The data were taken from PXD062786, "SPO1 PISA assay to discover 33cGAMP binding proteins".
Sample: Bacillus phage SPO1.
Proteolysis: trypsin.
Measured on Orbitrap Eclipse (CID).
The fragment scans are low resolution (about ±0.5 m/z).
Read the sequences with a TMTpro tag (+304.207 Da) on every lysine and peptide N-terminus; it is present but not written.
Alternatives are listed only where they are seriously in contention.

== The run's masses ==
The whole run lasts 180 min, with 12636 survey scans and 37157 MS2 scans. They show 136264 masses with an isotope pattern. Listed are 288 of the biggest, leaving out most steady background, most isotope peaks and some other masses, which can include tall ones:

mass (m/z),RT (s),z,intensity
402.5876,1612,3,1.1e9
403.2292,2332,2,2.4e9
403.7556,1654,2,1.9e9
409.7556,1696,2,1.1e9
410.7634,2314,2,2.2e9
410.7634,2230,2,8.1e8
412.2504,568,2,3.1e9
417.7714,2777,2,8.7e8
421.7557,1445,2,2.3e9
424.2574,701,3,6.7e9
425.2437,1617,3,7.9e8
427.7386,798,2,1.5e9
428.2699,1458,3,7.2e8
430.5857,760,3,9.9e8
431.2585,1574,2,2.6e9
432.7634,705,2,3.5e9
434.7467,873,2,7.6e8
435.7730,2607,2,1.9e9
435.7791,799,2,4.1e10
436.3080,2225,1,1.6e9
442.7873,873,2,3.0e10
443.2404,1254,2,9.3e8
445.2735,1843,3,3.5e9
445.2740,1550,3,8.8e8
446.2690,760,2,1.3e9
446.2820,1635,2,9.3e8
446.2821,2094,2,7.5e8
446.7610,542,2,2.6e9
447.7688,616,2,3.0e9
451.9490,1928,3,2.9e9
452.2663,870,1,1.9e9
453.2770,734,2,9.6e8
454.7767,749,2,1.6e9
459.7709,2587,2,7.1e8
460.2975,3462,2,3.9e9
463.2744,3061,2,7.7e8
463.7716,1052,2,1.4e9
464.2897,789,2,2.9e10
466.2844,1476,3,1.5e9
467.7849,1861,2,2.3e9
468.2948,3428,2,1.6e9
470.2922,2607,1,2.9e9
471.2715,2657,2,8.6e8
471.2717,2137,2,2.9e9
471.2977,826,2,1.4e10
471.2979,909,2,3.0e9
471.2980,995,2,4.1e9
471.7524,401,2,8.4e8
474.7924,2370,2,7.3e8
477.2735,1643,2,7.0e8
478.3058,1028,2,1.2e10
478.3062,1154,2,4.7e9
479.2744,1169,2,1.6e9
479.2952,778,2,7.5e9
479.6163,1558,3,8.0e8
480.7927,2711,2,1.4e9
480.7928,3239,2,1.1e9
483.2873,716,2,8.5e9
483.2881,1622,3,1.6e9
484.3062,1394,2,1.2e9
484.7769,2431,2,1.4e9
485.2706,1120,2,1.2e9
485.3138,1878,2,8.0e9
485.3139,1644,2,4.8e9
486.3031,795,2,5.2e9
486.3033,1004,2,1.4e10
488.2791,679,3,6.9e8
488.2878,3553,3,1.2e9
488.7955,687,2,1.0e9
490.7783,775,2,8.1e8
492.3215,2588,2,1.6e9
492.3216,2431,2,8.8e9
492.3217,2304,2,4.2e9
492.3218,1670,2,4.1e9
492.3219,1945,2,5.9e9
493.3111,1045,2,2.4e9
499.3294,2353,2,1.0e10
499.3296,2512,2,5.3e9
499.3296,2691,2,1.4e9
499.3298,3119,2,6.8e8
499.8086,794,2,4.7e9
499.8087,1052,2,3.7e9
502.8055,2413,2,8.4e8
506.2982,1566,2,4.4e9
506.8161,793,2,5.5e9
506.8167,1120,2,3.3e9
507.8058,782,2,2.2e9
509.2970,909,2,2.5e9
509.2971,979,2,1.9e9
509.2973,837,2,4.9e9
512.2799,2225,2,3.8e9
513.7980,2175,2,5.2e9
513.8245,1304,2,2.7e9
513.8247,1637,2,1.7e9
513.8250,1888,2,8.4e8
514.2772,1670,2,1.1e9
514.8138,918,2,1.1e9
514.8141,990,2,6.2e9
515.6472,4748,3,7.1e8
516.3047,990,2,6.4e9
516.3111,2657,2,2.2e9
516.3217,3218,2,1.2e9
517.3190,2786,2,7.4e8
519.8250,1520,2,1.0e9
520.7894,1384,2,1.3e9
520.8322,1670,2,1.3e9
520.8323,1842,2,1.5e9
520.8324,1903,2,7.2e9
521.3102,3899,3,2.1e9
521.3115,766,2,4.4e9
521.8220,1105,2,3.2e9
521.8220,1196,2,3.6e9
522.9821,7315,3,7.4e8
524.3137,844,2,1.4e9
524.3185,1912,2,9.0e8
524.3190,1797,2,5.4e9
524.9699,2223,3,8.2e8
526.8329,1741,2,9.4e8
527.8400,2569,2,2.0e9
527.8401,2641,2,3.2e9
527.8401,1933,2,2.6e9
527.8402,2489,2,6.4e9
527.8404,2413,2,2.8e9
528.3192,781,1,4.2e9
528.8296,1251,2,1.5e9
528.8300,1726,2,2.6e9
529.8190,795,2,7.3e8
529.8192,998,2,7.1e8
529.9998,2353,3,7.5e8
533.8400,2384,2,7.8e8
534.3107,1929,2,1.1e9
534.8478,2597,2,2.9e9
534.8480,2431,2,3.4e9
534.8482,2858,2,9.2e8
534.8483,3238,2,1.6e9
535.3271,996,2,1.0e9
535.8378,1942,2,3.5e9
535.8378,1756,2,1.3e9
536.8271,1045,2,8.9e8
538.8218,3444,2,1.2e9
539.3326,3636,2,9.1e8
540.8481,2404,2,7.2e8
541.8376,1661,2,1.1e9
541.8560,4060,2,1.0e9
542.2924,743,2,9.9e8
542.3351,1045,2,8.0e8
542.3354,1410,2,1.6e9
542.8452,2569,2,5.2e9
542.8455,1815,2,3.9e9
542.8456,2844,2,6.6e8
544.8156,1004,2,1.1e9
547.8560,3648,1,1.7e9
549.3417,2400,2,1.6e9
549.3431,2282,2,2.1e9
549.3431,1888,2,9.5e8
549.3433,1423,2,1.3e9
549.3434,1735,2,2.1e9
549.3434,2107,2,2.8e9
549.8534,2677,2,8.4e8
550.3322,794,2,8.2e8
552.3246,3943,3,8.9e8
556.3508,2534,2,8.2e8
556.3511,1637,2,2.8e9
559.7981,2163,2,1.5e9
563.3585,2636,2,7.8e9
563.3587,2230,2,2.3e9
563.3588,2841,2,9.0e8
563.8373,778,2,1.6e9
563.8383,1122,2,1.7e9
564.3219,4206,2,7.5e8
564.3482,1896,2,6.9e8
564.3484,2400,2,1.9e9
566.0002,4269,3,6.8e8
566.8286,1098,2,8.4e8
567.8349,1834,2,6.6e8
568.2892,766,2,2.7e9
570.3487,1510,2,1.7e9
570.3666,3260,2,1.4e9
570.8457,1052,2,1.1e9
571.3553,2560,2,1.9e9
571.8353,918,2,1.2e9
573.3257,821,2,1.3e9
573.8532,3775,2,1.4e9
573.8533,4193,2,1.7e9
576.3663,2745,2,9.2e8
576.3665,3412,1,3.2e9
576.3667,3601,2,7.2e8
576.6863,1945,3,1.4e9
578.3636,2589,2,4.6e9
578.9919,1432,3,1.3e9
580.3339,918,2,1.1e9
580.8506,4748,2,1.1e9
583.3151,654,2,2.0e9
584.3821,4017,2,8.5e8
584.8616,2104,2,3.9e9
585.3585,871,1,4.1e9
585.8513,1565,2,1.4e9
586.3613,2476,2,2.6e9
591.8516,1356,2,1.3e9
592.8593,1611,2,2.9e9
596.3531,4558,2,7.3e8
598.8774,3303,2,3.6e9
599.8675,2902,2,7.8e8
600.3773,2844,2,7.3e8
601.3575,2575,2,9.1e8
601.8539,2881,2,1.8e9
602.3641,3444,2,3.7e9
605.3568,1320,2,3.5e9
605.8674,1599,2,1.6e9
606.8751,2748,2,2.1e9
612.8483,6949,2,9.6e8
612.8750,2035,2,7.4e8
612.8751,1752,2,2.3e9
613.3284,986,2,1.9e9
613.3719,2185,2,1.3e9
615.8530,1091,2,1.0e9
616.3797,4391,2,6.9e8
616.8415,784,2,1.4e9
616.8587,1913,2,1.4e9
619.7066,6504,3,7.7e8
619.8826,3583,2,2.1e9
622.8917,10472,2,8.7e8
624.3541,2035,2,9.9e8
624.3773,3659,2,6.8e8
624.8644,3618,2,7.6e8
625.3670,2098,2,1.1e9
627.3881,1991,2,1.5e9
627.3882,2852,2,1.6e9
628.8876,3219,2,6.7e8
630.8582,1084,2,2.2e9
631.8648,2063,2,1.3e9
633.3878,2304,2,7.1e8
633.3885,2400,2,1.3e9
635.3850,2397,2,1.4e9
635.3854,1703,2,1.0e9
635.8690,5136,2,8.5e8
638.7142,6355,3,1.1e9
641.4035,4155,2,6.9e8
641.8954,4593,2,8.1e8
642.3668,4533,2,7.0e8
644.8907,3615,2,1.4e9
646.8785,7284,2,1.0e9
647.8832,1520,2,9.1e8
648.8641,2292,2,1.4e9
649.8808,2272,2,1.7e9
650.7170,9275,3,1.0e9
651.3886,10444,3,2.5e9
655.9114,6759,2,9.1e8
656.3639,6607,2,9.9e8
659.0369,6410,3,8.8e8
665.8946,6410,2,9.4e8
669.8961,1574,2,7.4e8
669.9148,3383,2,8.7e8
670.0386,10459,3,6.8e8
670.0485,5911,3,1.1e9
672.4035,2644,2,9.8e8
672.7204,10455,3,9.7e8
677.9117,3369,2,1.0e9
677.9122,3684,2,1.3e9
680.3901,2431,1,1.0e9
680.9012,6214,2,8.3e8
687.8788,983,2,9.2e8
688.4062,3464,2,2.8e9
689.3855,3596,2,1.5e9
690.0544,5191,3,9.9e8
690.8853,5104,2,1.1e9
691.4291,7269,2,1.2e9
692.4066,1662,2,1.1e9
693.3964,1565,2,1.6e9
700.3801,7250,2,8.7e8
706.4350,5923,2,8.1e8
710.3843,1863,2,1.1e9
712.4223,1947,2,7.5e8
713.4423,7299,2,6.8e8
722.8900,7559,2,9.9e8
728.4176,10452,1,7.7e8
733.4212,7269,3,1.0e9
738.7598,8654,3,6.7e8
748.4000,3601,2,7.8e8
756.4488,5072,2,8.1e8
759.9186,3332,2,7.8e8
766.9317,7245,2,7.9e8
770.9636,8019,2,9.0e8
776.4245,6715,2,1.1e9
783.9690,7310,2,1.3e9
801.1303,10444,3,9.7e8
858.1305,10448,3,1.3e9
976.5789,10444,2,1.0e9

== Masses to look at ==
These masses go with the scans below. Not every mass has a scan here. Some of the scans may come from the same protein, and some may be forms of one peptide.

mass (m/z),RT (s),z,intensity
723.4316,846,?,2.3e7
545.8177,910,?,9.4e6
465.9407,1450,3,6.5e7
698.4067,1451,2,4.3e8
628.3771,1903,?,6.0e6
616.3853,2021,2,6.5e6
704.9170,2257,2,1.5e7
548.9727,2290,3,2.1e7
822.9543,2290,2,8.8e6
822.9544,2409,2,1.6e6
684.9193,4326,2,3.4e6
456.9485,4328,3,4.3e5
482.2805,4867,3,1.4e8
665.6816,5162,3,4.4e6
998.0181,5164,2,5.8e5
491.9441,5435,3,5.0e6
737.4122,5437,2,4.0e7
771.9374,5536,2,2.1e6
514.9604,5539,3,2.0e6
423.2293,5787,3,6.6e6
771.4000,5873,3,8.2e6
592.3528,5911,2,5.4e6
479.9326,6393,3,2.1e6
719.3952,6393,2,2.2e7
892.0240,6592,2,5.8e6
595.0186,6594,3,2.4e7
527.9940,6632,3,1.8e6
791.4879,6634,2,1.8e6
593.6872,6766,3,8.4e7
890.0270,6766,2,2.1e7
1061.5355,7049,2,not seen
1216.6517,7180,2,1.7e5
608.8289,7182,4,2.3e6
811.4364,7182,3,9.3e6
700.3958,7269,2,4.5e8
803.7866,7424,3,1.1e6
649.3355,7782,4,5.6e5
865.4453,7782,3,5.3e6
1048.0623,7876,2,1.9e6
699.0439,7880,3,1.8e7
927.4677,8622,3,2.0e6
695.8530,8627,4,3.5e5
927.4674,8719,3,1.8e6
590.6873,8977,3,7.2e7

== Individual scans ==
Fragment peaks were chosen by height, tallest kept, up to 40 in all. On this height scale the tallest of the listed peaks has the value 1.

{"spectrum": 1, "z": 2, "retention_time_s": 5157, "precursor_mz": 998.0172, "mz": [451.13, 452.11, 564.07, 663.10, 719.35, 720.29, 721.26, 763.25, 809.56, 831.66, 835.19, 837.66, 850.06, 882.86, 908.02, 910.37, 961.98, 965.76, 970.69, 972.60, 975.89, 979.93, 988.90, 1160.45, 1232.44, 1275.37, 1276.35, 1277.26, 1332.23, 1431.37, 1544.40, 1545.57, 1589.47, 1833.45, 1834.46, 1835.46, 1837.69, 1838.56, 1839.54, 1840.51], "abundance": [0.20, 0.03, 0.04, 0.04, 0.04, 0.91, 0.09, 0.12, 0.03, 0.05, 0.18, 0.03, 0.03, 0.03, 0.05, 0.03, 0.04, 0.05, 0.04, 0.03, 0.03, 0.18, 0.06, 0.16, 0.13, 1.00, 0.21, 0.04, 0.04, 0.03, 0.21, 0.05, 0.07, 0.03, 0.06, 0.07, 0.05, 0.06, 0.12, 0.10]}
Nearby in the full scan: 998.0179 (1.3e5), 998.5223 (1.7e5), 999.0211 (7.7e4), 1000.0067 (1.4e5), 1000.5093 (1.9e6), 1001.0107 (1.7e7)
Interpreted peaks: y1 = 451.13, y1 M+1 = 452.11, b3 = 564.07, y3 = 663.10, y4 = 720.29, y4 M+1 = 721.26, b5 = 763.25, y5 = 835.19, b6 = 850.06, precursor-H2O^2+ = 988.90, b8 = 1160.45, y8 = 1232.44, b9 = 1275.37, b9 M+1 = 1276.35, b10 = 1332.23, y10 = 1431.37, b12 = 1544.40, b12 M+1 = 1545.57, y12 = 1589.47
Proposed peptide: TGTAQSFYDGPDK
Match confidence: 0.99
Also possible: -

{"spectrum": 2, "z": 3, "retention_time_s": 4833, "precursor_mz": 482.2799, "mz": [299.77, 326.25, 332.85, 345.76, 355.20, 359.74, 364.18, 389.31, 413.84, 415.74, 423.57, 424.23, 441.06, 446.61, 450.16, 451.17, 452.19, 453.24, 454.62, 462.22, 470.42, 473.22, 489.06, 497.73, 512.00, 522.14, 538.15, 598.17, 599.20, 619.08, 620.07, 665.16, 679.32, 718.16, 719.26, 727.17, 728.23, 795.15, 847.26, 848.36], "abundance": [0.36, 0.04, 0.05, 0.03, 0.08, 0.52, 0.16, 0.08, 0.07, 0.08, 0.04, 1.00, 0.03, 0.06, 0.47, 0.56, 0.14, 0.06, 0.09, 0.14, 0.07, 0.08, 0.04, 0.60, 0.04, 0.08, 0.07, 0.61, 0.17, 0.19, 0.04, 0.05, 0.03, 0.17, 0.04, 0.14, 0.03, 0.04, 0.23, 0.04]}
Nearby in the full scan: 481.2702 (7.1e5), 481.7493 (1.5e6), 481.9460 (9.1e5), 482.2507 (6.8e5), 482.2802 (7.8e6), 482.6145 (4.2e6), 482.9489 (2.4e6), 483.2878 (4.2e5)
Interpreted peaks: y2^2+ = 299.77, b4^2+ = 359.74, y3^2+ = 364.18, b5^2+ = 424.23, y1 = 451.17, y1 M+1 = 452.19, y5-NH3^2+ or y5-H2O^2+ = 462.22, b6^2+ = 497.73, y2 = 598.17, y2 M+1 = 599.20, b3 = 619.08, b3 M+1 = 620.07, b4 = 718.16, b4 M+1 = 719.26, y3 = 727.17, y3 M+1 = 728.23, b5 = 847.26, b5 M+1 = 848.36
Proposed peptide: EANVEFK
Match confidence: 0.80
Also possible: something else (prob. 0.20)

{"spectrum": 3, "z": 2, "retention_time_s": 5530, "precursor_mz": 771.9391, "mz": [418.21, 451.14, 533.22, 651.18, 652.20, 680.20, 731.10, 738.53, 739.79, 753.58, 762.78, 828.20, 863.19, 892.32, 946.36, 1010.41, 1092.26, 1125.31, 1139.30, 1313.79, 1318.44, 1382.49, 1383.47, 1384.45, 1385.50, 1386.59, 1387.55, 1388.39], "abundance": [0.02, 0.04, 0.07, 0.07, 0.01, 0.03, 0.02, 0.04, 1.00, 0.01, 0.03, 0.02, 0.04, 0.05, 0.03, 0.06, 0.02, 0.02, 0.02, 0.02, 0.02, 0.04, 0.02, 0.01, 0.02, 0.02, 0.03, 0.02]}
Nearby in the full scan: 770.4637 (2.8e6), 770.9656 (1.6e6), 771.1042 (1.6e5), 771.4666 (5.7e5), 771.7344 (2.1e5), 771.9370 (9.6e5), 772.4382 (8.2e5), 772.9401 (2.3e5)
Interpreted peaks: b1 = 418.21, y1 = 451.14, b2 = 533.22, y3 = 651.18, b3 = 680.20, precursor-H2O^2+ = 762.78, y5 = 863.19, b5 = 892.32, y6 = 1010.41
Proposed peptide: LDM[Oxidation]PDSLK
Match confidence: 0.98
Also possible: -

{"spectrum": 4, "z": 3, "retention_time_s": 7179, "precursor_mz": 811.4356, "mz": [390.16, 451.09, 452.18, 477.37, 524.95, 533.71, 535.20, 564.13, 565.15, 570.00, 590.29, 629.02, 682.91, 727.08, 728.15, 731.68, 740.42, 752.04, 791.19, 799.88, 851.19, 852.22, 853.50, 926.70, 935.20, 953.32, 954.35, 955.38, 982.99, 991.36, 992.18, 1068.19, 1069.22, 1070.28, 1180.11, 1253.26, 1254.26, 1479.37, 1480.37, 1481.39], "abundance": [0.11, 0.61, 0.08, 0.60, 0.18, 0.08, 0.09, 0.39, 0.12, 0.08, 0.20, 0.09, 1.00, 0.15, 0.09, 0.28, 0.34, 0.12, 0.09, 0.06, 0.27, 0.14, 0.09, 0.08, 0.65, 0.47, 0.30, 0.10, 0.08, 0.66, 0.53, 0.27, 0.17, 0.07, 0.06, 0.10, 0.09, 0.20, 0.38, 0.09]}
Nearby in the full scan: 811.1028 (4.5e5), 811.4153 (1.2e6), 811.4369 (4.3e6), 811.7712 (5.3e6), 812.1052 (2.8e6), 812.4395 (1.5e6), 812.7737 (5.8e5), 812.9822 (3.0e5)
Interpreted peaks: y1 = 451.09, y1 M+1 = 452.18, y5^2+ = 477.37, b9-H2O^2+ or b9-NH3^2+ = 524.95, b9^2+ = 533.71, y2 = 564.13, y2 M+1 = 565.15, y7^2+ = 570.00, b10^2+ = 590.29, b12^2+ = 682.91, y3 = 727.08, y3 M+1 = 728.15, b13^2+ = 740.42, b5 = 752.04, y12^2+ = 791.19, b6 = 851.19, b6 M+1 = 852.22, b15^2+ = 853.50, y15^2+ = 926.70, b16^2+ or y5-H2O = 935.20, y5 = 953.32, y5 M+1 = 954.35, b17^2+ or y17^2+ = 991.36, y6 = 1068.19, y6 M+1 = 1069.22, y8 = 1253.26, y8 M+1 = 1254.26, b13 = 1479.37
Proposed peptide: M[Oxidation]GATAVGTGLNADPEYIK
Match confidence: 0.99
Also possible: -

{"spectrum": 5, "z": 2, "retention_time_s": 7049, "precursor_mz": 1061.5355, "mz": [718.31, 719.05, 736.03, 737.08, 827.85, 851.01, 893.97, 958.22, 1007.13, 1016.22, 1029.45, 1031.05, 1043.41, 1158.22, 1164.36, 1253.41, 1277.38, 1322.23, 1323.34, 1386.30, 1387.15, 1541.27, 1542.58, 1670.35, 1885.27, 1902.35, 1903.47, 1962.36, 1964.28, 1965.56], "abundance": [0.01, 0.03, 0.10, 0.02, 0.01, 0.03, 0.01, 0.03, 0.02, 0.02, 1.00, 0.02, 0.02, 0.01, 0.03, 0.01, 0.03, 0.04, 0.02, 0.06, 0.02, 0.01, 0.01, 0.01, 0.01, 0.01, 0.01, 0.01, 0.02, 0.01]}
Interpreted peaks: y7-NH3 = 719.05, y7 = 736.03, y7 M+1 = 737.08, y8 = 851.01, b5 = 958.22, y11 = 1164.36, b8-H2O = 1253.41, y12 = 1277.38, b9 = 1386.30, b9 M+1 = 1387.15
Proposed peptide: M[Oxidation]ETYILSLDQGTTSSR
Match confidence: 0.90
Also possible: -

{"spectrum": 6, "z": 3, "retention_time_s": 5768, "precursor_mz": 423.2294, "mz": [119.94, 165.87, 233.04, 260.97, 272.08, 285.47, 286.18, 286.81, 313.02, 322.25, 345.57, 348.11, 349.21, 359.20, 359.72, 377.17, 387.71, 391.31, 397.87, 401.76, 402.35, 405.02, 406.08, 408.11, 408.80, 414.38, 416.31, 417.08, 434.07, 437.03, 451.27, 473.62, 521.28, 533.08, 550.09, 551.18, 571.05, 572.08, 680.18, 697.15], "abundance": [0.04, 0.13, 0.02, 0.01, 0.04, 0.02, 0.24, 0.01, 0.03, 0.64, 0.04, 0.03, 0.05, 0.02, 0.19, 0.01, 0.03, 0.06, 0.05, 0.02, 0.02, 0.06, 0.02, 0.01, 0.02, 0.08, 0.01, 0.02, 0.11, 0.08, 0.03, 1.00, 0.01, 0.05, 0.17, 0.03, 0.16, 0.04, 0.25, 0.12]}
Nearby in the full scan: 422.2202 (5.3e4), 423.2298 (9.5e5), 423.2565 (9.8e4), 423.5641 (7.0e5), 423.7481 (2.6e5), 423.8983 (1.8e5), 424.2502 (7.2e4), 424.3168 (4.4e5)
Interpreted peaks: immonium F = 119.94, b2^2+ = 286.18, y2 = 322.25, y5^2+ = 349.21, b3^2+ = 359.72, b1 = 434.07, y3 = 437.03, b5^2+ = 473.62, y4-NH3 = 533.08, y4 = 550.09, y4 M+1 = 551.18, b2 = 571.05, b2 M+1 = 572.08, y5-NH3 = 680.18, y5 = 697.15
Proposed peptide: EHFLDFR
Match confidence: 0.98
Also possible: -

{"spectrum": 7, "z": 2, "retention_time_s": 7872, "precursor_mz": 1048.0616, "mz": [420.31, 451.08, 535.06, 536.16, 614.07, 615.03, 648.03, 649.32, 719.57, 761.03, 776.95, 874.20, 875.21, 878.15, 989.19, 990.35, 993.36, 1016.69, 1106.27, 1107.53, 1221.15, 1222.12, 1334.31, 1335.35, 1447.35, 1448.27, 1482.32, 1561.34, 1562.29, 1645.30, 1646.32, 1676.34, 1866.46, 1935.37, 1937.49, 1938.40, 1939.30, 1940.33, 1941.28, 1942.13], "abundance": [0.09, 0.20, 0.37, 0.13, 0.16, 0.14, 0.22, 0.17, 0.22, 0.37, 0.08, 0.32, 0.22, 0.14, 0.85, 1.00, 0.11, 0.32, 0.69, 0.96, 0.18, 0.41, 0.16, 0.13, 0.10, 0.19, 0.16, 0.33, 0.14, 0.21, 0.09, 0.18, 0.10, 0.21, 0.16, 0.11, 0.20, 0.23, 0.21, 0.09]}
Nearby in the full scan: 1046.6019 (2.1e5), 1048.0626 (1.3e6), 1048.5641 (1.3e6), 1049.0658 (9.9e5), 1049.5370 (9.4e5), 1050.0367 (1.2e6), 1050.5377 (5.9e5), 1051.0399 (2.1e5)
Interpreted peaks: y1 = 451.08, b2 = 535.06, b2 M+1 = 536.16, y2 = 614.07, b3 = 648.03, b4 = 761.03, y3 = 776.95, b5 = 874.20, b5 M+1 = 875.21, y4 = 878.15, b6 = 989.19, y7 = 1106.27, y8 = 1221.15, y9 = 1334.31, y9 M+1 = 1335.35, y10 = 1447.35
Proposed peptide: DDILIDGGNTYYK
Match confidence: 0.99
Also possible: -

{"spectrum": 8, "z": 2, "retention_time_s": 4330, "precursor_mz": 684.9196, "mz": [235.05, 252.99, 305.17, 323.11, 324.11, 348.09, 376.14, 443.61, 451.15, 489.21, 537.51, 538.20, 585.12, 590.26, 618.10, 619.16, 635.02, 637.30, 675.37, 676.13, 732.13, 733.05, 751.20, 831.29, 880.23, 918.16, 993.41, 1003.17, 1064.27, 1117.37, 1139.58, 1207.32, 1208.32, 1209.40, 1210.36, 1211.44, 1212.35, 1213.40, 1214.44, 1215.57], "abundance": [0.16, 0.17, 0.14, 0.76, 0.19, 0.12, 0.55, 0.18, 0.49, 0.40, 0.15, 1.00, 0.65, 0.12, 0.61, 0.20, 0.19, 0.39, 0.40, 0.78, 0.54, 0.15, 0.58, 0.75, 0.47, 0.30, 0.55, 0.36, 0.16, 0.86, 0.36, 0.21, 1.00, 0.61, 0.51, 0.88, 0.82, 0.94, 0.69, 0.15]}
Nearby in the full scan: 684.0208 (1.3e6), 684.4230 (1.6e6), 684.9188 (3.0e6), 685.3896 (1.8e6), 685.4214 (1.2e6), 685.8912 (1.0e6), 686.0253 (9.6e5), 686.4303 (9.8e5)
Interpreted peaks: a1 = 348.09, b1 = 376.14, y1 = 451.15, b2 = 489.21, y2 = 538.20, a3 = 590.26, b3 = 618.10, b3 M+1 = 619.16, y3 = 637.30, precursor-H2O^2+ = 676.13, b4 = 732.13, b4 M+1 = 733.05, y4 = 751.20, b5 = 831.29, y5 = 880.23, y6 = 993.41
Proposed peptide: ALENVSK
Match confidence: 0.99
Also possible: -

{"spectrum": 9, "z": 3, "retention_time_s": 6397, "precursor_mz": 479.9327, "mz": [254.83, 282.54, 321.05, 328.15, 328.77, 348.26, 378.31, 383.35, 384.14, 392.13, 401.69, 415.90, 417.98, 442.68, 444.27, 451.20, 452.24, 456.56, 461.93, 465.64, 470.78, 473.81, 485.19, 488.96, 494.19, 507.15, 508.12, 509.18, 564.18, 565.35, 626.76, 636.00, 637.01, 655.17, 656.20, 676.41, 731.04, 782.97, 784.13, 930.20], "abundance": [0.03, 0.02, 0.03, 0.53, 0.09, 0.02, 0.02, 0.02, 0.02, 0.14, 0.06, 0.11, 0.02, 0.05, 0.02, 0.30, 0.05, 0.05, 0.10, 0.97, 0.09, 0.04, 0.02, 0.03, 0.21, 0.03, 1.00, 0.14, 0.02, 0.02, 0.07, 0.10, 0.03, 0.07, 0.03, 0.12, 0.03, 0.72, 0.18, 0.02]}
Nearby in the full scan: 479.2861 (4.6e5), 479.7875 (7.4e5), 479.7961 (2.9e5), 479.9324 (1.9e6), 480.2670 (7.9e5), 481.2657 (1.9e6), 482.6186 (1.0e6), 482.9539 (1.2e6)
Interpreted peaks: y3^2+ = 328.15, b4^2+ = 392.13, y4^2+ = 401.69, y1 = 451.20, y1 M+1 = 452.24, b5-H2O^2+ = 456.56, b5^2+ = 465.64, precursor-H2O^3+ = 473.81, b6-H2O^2+ = 485.19, y2 = 508.12, y2 M+1 = 509.18, b3 = 636.00, b3 M+1 = 637.01, y3 = 655.17, y3 M+1 = 656.20, b4 = 782.97, b4 M+1 = 784.13, b5 = 930.20
Proposed peptide: ESDFFGK
Match confidence: 0.98
Also possible: -

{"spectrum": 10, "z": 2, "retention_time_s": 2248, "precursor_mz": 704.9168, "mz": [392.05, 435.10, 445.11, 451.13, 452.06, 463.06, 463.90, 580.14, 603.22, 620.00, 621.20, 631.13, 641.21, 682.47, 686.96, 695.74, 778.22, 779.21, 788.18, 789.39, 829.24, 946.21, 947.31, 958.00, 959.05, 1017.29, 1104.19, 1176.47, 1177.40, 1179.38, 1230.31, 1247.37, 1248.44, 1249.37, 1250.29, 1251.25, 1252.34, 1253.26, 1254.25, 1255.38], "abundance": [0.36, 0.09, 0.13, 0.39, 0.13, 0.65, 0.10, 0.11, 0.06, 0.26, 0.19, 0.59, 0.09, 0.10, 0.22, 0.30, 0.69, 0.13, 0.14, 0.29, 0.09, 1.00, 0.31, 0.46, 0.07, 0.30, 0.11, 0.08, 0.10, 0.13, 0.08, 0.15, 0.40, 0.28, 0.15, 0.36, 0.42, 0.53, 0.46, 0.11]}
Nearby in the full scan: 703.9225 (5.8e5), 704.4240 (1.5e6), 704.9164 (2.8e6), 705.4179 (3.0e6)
Interpreted peaks: b1 = 392.05, a2 = 435.10, b2-H2O = 445.11, y1 = 451.13, y1 M+1 = 452.06, b2 = 463.06, b2 M+1 = 463.90, y2 = 580.14, a4 = 603.22, b4 = 631.13, precursor-H2O^2+ = 695.74, y4 = 778.22, y4 M+1 = 779.21, b6 = 829.24, y6 = 946.21, y6 M+1 = 947.31, y7 = 1017.29
Proposed peptide: SAPAPTEK
Match confidence: 0.95
Also possible: -

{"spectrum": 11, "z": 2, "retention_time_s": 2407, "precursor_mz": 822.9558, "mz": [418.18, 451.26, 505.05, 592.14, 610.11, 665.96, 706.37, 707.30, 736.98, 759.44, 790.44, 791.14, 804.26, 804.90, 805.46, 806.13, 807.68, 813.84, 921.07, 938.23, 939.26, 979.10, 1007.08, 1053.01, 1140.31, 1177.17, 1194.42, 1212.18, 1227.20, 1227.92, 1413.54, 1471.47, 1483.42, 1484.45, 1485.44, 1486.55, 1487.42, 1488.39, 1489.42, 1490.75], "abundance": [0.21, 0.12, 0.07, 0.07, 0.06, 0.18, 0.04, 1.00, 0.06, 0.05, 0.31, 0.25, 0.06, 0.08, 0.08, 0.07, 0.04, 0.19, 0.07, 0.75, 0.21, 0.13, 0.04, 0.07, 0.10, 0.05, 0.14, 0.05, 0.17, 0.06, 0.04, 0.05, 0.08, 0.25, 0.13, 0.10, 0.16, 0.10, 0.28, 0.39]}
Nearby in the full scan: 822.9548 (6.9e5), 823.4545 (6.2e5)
Interpreted peaks: b1 = 418.18, y1 = 451.26, b2 = 505.05, b3 = 592.14, y3 = 665.96, b4 = 707.30, y4 = 736.98, b5-NH3 = 804.26, precursor-H2O^2+ = 813.84, y6 = 938.23, y6 M+1 = 939.26, b7 = 979.10, y8 = 1140.31, b9-NH3 = 1177.17, b9 = 1194.42, y9 = 1227.20
Proposed peptide: LSSN[Deamidated]NSASQK
Match confidence: 0.70
Also possible: LSSNN[Deamidated]SASQK (prob. 0.30)

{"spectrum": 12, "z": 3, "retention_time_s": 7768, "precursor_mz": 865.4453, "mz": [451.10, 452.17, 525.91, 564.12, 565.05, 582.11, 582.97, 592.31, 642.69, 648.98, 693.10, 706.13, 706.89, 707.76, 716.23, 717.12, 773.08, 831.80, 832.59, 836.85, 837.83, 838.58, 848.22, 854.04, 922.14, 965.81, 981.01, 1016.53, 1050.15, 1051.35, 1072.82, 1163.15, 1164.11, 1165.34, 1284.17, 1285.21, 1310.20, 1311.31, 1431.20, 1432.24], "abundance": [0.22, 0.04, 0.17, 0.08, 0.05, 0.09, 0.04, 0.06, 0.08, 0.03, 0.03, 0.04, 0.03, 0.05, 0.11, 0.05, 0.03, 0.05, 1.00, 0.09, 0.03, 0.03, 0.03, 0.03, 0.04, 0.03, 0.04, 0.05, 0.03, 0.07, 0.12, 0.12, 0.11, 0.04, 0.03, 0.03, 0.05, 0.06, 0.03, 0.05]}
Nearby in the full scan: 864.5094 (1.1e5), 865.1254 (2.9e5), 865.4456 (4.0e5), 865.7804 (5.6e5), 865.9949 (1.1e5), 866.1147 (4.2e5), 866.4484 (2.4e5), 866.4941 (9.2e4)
Interpreted peaks: y1 = 451.10, y1 M+1 = 452.17, b7^2+ or y6-H2O^2+ = 525.91, y2 = 564.12, b8^2+ = 582.11, y7^2+ = 592.31, y8^2+ = 642.69, b3 = 648.98, y3 = 693.10, b10^2+ = 706.13, y9^2+ = 716.23, b12^2+ = 836.85, y5 = 922.14, b7 = 1050.15, y6-H2O = 1051.35, b16^2+ = 1072.82, b8 = 1163.15
Proposed peptide: TNESSNLIFTNM[Oxidation]NDELK
Match confidence: 0.99
Also possible: -

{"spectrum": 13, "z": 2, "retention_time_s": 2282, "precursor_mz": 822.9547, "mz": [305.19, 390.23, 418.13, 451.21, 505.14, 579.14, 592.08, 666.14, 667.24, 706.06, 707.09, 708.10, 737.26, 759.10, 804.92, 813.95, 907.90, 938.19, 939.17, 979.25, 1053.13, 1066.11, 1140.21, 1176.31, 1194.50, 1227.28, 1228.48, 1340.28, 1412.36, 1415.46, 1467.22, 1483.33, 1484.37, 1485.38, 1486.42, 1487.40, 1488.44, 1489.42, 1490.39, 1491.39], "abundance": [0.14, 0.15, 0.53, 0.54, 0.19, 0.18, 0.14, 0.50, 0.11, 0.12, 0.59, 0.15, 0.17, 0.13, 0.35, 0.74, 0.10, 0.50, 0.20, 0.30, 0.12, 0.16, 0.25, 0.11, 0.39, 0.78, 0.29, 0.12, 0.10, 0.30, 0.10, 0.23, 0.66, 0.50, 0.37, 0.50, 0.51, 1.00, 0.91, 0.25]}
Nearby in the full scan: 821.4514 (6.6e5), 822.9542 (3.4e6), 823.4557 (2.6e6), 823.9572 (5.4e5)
Interpreted peaks: a1 = 390.23, b1 = 418.13, y1 = 451.21, b2 = 505.14, y2 = 579.14, b3 = 592.08, y3 = 666.14, y3 M+1 = 667.24, b4 = 707.09, b4 M+1 = 708.10, y4 = 737.26, precursor-H2O^2+ = 813.95, y6 = 938.19, y6 M+1 = 939.17, b7 = 979.25, y7 = 1053.13, b8 = 1066.11, y8 = 1140.21, b9-H2O = 1176.31, b9 = 1194.50, y9 = 1227.28
Proposed peptide: LSSN[Deamidated]NSASQK
Match confidence: 0.95
Also possible: -

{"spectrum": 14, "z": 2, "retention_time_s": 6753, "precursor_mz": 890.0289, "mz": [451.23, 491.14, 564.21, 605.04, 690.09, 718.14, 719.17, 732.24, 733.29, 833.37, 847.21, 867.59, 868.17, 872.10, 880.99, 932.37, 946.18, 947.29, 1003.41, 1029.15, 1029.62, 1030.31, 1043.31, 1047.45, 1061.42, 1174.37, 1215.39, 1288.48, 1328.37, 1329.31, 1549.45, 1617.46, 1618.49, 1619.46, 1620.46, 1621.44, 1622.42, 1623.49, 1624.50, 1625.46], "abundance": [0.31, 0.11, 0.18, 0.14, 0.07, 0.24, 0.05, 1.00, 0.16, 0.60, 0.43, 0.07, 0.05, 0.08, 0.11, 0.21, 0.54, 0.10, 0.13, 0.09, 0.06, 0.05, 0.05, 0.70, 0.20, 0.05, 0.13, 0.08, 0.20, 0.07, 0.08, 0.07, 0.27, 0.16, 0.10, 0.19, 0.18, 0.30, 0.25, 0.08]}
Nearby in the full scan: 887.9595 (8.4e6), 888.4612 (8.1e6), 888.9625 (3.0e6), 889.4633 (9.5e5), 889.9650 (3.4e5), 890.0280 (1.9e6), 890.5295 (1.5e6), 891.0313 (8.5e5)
Interpreted peaks: y1 = 451.23, b2 = 491.14, y2 = 564.21, b3 = 605.04, a4 = 690.09, b4 = 718.14, b4 M+1 = 719.17, y4 = 732.24, y4 M+1 = 733.29, y5 = 833.37, b5 = 847.21, precursor-H2O^2+ = 880.99, y6 = 932.37, b6 = 946.18, b6 M+1 = 947.29, y7-H2O = 1043.31, b7 = 1047.45, y7 = 1061.42, y8 = 1174.37, b9 = 1215.39, y9 = 1288.48, b10 = 1328.37, b10 M+1 = 1329.31
Proposed peptide: GENIEVTPALK
Match confidence: 0.99
Also possible: -

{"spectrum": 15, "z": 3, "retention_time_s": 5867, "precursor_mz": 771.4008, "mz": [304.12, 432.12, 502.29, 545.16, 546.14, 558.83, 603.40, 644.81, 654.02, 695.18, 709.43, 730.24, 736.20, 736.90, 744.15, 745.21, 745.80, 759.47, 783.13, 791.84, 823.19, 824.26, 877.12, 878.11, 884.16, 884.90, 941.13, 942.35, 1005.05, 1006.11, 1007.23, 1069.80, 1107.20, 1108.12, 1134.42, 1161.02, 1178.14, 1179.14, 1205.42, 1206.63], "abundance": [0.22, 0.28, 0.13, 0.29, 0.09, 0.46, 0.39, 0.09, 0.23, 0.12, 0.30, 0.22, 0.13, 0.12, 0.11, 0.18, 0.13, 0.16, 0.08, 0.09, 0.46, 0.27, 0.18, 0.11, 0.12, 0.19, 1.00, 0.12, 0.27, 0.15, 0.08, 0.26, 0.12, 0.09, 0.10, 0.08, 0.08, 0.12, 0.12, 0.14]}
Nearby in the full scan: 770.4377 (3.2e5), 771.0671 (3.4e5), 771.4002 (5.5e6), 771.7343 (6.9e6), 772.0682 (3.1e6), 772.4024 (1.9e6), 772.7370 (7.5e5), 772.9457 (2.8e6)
Interpreted peaks: y2 = 304.12, y3 = 432.12, y4 = 545.16, y4 M+1 = 546.14, b9^2+ = 603.40, b10-H2O^2+ = 644.81, b10^2+ = 654.02, b4 = 695.18, b11-H2O^2+ = 709.43, y6 = 730.24, y13-H2O^2+ = 736.20, y13^2+ = 745.21, b12^2+ = 791.84, b5 = 823.19, b5 M+1 = 824.26, y7 = 877.12, y7 M+1 = 878.11, b14^2+ = 884.16, b15^2+ = 941.13, b16^2+ = 1005.05, b17^2+ = 1069.80, y9 = 1107.20, y9 M+1 = 1108.12, b8 = 1134.42, y10 = 1178.14, b9 = 1205.42
Proposed peptide: AVGYQPTLATEM[Oxidation]GQLQER
Match confidence: 0.99
Also possible: -

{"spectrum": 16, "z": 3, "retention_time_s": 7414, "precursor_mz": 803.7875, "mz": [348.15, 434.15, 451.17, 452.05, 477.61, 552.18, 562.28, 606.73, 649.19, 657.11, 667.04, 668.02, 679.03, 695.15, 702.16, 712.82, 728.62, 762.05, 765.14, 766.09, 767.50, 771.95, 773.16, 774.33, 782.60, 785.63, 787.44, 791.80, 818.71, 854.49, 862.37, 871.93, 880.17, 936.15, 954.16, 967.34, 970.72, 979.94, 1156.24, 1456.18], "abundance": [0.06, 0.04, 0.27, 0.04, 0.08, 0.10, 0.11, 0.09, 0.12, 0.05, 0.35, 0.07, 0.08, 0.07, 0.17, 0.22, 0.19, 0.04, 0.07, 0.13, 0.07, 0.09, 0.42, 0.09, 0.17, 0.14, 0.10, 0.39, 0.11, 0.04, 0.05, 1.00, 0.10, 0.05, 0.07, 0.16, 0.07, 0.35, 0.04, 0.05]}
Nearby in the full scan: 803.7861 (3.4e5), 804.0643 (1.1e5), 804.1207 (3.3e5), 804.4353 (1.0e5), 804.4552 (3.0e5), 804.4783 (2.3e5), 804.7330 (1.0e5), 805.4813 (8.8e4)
Interpreted peaks: y1-NH3 = 434.15, y1 = 451.17, y1 M+1 = 452.05, y2 = 552.18, b9-H2O^2+ = 562.28, b10^2+ = 606.73, y3-H2O = 649.19, b11^2+ = 657.11, y3 = 667.04, y3 M+1 = 668.02, b4 = 702.16, b12-H2O^2+ = 712.82, b13^2+ = 765.14, y4 = 766.09, b5 = 773.16, b5 M+1 = 774.33, y13^2+ = 818.71, y14^2+ = 854.49, y5-H2O = 862.37, b15^2+ = 871.93, y5 = 880.17, y6 = 967.34, b17-H2O^2+ = 970.72, b17^2+ = 979.94
Proposed peptide: VNAIAPGTIATESNVDTK
Match confidence: 0.90
Also possible: -

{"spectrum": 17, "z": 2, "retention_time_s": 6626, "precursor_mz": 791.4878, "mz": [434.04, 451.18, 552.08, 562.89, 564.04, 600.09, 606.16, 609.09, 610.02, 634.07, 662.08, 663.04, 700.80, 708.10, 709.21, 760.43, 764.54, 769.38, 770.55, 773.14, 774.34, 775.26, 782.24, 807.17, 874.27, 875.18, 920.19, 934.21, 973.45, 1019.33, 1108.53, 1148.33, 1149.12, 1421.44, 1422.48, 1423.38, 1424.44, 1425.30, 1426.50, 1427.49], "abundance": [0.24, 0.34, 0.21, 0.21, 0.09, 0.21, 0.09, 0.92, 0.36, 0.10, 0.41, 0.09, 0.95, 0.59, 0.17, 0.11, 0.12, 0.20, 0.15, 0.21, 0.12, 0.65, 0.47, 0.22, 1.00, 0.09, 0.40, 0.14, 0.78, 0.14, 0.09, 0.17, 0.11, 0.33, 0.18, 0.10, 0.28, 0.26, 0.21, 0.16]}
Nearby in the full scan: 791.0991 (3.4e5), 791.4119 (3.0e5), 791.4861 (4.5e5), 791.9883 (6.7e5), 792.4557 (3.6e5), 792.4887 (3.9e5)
Interpreted peaks: b1 = 434.04, y1 = 451.18, y2 = 552.08, b2 = 562.89, b2 M+1 = 564.04, y3 = 609.09, y3 M+1 = 610.02, a3 = 634.07, b3 = 662.08, b3 M+1 = 663.04, y4 = 708.10, y4 M+1 = 709.21, b4 = 775.26, precursor-H2O^2+ = 782.24, y5 = 807.17, b5 = 874.27, b5 M+1 = 875.18, y6 = 920.19, b6 = 973.45, y7 = 1019.33, y8 = 1148.33
Proposed peptide: EEVLVVGTK
Match confidence: 0.99
Also possible: -

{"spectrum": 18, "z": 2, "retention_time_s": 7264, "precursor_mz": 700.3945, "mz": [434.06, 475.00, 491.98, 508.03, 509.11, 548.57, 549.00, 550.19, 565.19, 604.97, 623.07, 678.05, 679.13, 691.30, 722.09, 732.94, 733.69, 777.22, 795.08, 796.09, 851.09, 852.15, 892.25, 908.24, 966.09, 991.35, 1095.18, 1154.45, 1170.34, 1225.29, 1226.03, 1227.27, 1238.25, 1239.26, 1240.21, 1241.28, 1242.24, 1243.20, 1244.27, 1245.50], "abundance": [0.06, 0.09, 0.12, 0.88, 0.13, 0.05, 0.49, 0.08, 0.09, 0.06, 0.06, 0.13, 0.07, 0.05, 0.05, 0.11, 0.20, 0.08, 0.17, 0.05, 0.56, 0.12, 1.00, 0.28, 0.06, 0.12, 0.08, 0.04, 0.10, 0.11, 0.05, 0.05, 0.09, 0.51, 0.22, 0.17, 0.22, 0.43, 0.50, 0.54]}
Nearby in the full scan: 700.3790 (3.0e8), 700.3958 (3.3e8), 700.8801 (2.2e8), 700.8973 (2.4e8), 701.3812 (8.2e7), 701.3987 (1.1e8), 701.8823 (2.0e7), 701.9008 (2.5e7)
Interpreted peaks: y4 = 508.03, y4 M+1 = 509.11, b2 = 565.19, y5-H2O = 604.97, y5 = 623.07, b3 = 678.05, b3 M+1 = 679.13, precursor-H2O^2+ = 691.30, y6 = 722.09, b4 = 777.22, b5 = 892.25, b6 = 991.35, b7 = 1154.45, b8 = 1225.29
Proposed peptide: PYIVDVYAR
Match confidence: 0.98
Also possible: -

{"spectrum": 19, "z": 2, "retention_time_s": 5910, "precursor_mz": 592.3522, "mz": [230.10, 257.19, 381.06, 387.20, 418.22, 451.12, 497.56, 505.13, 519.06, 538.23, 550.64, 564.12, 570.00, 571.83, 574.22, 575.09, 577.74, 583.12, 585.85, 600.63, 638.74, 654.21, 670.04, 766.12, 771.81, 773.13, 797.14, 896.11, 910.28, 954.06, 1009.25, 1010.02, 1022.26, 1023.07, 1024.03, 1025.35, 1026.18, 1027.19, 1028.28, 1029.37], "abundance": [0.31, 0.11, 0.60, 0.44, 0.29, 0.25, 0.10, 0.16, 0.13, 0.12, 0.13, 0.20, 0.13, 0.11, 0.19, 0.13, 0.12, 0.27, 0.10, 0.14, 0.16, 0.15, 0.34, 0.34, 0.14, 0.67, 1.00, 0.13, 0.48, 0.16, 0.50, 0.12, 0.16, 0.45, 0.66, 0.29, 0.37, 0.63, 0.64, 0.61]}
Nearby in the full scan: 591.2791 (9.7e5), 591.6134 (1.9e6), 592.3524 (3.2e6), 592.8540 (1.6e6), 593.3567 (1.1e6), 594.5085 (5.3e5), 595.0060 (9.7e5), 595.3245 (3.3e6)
Interpreted peaks: y3 = 387.20, b1 = 418.22, b2 = 505.13, precursor-H2O^2+ = 583.12, y6 = 766.12, b4 = 797.14, b5 = 910.28, b6 = 1009.25
Proposed peptide: LSYEIVR
Match confidence: 0.90
Also possible: -

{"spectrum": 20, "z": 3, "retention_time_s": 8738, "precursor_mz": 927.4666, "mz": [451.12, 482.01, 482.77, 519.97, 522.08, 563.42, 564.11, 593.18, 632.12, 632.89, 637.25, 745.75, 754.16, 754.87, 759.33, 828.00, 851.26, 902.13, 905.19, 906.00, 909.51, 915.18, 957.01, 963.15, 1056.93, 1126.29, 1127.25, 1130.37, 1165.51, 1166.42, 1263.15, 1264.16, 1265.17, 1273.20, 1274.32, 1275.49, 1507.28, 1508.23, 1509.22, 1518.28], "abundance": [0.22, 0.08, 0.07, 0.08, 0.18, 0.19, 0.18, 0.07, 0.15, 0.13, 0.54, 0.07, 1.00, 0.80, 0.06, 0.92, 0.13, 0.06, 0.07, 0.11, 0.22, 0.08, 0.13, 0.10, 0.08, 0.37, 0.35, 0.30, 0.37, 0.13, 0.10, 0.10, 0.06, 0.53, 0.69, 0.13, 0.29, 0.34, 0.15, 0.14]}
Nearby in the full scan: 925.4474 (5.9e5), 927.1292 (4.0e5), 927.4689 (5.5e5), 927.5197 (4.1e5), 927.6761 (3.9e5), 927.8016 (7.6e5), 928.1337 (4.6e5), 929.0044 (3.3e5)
Interpreted peaks: y1 = 451.12, b8^2+ = 482.01, b3 = 519.97, y2 = 522.08, y3 = 593.18, y9^2+ = 632.12, b10^2+ = 637.25, y11^2+ = 754.16, y12^2+ = 828.00, y5 = 851.26, y13^2+ = 909.51, b8 = 963.15, b9 = 1126.29, b20^2+ = 1165.51, b10 = 1273.20, y11 = 1507.28
Proposed peptide: GSALGSDAYFPM[Oxidation]PDTVEEAAK
Match confidence: 0.99
Also possible: -

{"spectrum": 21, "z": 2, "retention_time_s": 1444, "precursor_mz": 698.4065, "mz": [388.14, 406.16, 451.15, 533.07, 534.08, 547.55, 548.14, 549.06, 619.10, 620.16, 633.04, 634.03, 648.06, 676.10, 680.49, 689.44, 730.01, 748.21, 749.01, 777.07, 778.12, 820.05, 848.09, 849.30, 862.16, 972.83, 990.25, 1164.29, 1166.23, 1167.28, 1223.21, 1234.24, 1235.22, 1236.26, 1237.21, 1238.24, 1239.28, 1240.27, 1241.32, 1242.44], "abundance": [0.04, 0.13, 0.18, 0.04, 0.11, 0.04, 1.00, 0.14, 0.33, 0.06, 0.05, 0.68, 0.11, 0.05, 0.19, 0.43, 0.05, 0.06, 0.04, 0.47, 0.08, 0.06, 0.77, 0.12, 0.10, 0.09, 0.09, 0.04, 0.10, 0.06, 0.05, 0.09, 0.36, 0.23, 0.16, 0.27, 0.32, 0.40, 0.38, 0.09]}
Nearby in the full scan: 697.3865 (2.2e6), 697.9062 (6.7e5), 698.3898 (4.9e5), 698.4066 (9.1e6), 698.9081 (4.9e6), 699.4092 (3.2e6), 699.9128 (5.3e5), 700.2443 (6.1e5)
Interpreted peaks: b1 = 406.16, y1 = 451.15, b2 = 534.08, y2 = 548.14, y2 M+1 = 549.06, y3 = 619.10, b3 = 648.06, precursor-H2O^2+ = 689.44, y4-H2O = 730.01, y4 = 748.21, b4 = 777.07, b4 M+1 = 778.12, a5 = 820.05, b5 = 848.09, y5 = 862.16, y6 = 990.25
Proposed peptide: TQNEAPK
Match confidence: 0.99
Also possible: -

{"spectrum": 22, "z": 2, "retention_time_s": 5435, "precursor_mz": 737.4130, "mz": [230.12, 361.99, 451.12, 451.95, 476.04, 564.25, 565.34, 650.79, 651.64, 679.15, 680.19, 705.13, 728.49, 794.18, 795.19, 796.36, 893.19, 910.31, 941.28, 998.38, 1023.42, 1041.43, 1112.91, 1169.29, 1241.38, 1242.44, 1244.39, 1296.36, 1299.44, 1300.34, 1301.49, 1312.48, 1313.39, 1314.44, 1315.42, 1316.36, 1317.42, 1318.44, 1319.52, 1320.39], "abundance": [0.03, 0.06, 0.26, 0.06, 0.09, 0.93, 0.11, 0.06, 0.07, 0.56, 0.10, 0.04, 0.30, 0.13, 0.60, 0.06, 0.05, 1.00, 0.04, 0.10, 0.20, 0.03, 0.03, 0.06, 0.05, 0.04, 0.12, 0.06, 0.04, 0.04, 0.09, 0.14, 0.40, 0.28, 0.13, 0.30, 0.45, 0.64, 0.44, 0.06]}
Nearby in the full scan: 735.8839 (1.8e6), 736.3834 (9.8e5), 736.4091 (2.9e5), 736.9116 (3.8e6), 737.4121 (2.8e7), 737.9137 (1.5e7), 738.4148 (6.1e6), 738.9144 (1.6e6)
Interpreted peaks: b1 = 361.99, y1 = 451.12, y1 M+1 = 451.95, b2 = 476.04, y2 = 564.25, y2 M+1 = 565.34, y3 = 679.15, precursor-H2O^2+ = 728.49, y4 = 794.18, b5 = 795.19, b5 M+1 = 796.36, b6-NH3 = 893.19, b6 = 910.31, y5 = 941.28, y6 = 998.38, b7 = 1023.42
Proposed peptide: GNGFDDLK
Match confidence: 0.99
Also possible: -

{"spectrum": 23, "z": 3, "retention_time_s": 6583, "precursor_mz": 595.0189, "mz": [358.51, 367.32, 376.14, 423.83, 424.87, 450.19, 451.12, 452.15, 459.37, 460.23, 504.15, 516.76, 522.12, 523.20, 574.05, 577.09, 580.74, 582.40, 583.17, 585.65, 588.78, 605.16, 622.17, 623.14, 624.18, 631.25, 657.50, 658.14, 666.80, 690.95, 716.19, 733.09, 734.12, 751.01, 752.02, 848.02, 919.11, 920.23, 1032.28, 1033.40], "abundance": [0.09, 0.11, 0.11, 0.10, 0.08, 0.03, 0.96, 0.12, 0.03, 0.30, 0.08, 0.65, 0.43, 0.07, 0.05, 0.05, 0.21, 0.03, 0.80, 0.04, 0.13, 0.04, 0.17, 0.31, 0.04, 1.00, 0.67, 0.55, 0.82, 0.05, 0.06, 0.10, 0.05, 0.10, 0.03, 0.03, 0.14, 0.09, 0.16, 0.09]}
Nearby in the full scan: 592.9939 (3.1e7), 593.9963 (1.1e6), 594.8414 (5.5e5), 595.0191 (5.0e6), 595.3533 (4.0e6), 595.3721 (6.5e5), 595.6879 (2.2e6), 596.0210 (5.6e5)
Interpreted peaks: y4^2+ = 376.14, y1 = 451.12, y1 M+1 = 452.15, b6^2+ = 460.23, y2-H2O = 504.15, b7^2+ = 516.76, y2 = 522.12, y2 M+1 = 523.20, b8^2+ = 580.74, y3-H2O = 605.16, b9-H2O^2+ = 622.17, y3 = 623.14, y3 M+1 = 624.18, b9^2+ = 631.25, b10^2+ = 666.80, y4-H2O = 733.09, y4 = 751.01, y4 M+1 = 752.02, b6 = 919.11, b6 M+1 = 920.23, b7 = 1032.28, b7 M+1 = 1033.40
Proposed peptide: LTAEEAIQTAK
Match confidence: 0.99
Also possible: -

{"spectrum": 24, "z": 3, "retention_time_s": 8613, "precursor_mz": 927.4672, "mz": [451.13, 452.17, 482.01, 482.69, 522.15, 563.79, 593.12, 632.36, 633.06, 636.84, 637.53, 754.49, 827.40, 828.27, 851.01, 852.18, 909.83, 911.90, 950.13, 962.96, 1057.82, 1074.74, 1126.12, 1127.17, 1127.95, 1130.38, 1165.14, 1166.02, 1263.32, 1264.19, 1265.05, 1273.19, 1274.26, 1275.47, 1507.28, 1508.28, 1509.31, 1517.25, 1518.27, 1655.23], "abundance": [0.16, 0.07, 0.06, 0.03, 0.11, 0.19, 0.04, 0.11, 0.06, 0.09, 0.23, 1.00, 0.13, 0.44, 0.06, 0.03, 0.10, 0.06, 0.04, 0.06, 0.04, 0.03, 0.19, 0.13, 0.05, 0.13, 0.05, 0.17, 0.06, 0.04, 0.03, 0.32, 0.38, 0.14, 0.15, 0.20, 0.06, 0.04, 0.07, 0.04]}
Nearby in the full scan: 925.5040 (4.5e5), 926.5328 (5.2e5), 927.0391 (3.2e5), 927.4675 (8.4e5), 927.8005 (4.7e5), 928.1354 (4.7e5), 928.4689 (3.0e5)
Same precursor as scan 20, but 2 min earlier. Recurring here: scan 20's y2, y3, y5, y9^2+, y11, y11^2+, y12^2+ and y13^2+.
Interpreted peaks: y1 = 451.13, b8^2+ = 482.01, y2 = 522.15, b9^2+ = 563.79, y3 = 593.12, y9^2+ = 632.36, b4 = 633.06, b10^2+ = 637.53, y11^2+ = 754.49, y12^2+ = 828.27, y5 = 851.01, y5 M+1 = 852.18, y13^2+ = 909.83, y6 = 950.13, y17^2+ = 1074.74, b9 = 1126.12, b9 M+1 = 1127.17, b20^2+ = 1165.14, y9 = 1263.32, y9 M+1 = 1264.19, b10 = 1273.19, y11 = 1507.28, b12 = 1517.25
Proposed peptide: GSALGSDAYFPM[Oxidation]PDTVEEAAK
Match confidence: 0.99
Also possible: -

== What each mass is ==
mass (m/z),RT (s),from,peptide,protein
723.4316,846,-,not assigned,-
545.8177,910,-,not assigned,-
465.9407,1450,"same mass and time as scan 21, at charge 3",TQNEAPK,-
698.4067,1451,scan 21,TQNEAPK,-
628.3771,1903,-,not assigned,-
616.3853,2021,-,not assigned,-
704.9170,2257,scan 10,SAPAPTEK,-
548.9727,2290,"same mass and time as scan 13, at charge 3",LSSN[Deamidated]NSASQK,-
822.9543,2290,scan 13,LSSN[Deamidated]NSASQK,-
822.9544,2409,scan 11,LSSN[Deamidated]NSASQK (site uncertain),-
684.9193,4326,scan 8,ALENVSK,-
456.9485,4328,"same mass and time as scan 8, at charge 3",ALENVSK,-
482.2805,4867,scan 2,EANVEFK (uncertain),-
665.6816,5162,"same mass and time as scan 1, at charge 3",TGTAQSFYDGPDK,-
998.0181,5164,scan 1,TGTAQSFYDGPDK,-
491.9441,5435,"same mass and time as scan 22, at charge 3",GNGFDDLK,-
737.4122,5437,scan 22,GNGFDDLK,-
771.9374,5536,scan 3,LDM[Oxidation]PDSLK,-
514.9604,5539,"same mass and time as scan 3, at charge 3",LDM[Oxidation]PDSLK,-
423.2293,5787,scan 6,EHFLDFR,-
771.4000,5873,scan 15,AVGYQPTLATEM[Oxidation]GQLQER,-
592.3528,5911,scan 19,LSYEIVR,-
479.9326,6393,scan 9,ESDFFGK,-
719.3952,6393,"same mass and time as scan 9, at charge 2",ESDFFGK,-
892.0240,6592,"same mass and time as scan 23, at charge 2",LTAEEAIQTAK,-
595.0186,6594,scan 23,LTAEEAIQTAK,-
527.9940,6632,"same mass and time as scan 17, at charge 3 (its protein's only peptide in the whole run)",EEVLVVGTK,Gp32.9 (B6V2K7) (rests on one peptide)
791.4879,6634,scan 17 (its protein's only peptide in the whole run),EEVLVVGTK,Gp32.9 (B6V2K7) (rests on one peptide)
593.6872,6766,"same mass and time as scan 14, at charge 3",GENIEVTPALK,-
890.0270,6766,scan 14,GENIEVTPALK,-
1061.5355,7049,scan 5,M[Oxidation]ETYILSLDQGTTSSR,-
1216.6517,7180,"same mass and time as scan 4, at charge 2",M[Oxidation]GATAVGTGLNADPEYIK,-
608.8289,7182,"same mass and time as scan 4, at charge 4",M[Oxidation]GATAVGTGLNADPEYIK,-
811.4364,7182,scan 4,M[Oxidation]GATAVGTGLNADPEYIK,-
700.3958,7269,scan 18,PYIVDVYAR,-
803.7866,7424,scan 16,VNAIAPGTIATESNVDTK,-
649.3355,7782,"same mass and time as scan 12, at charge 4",TNESSNLIFTNM[Oxidation]NDELK,-
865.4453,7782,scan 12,TNESSNLIFTNM[Oxidation]NDELK,-
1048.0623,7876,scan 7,DDILIDGGNTYYK,-
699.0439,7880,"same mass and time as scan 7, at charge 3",DDILIDGGNTYYK,-
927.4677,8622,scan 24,GSALGSDAYFPM[Oxidation]PDTVEEAAK,-
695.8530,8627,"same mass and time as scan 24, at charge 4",GSALGSDAYFPM[Oxidation]PDTVEEAAK,-
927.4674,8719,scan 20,GSALGSDAYFPM[Oxidation]PDTVEEAAK,-
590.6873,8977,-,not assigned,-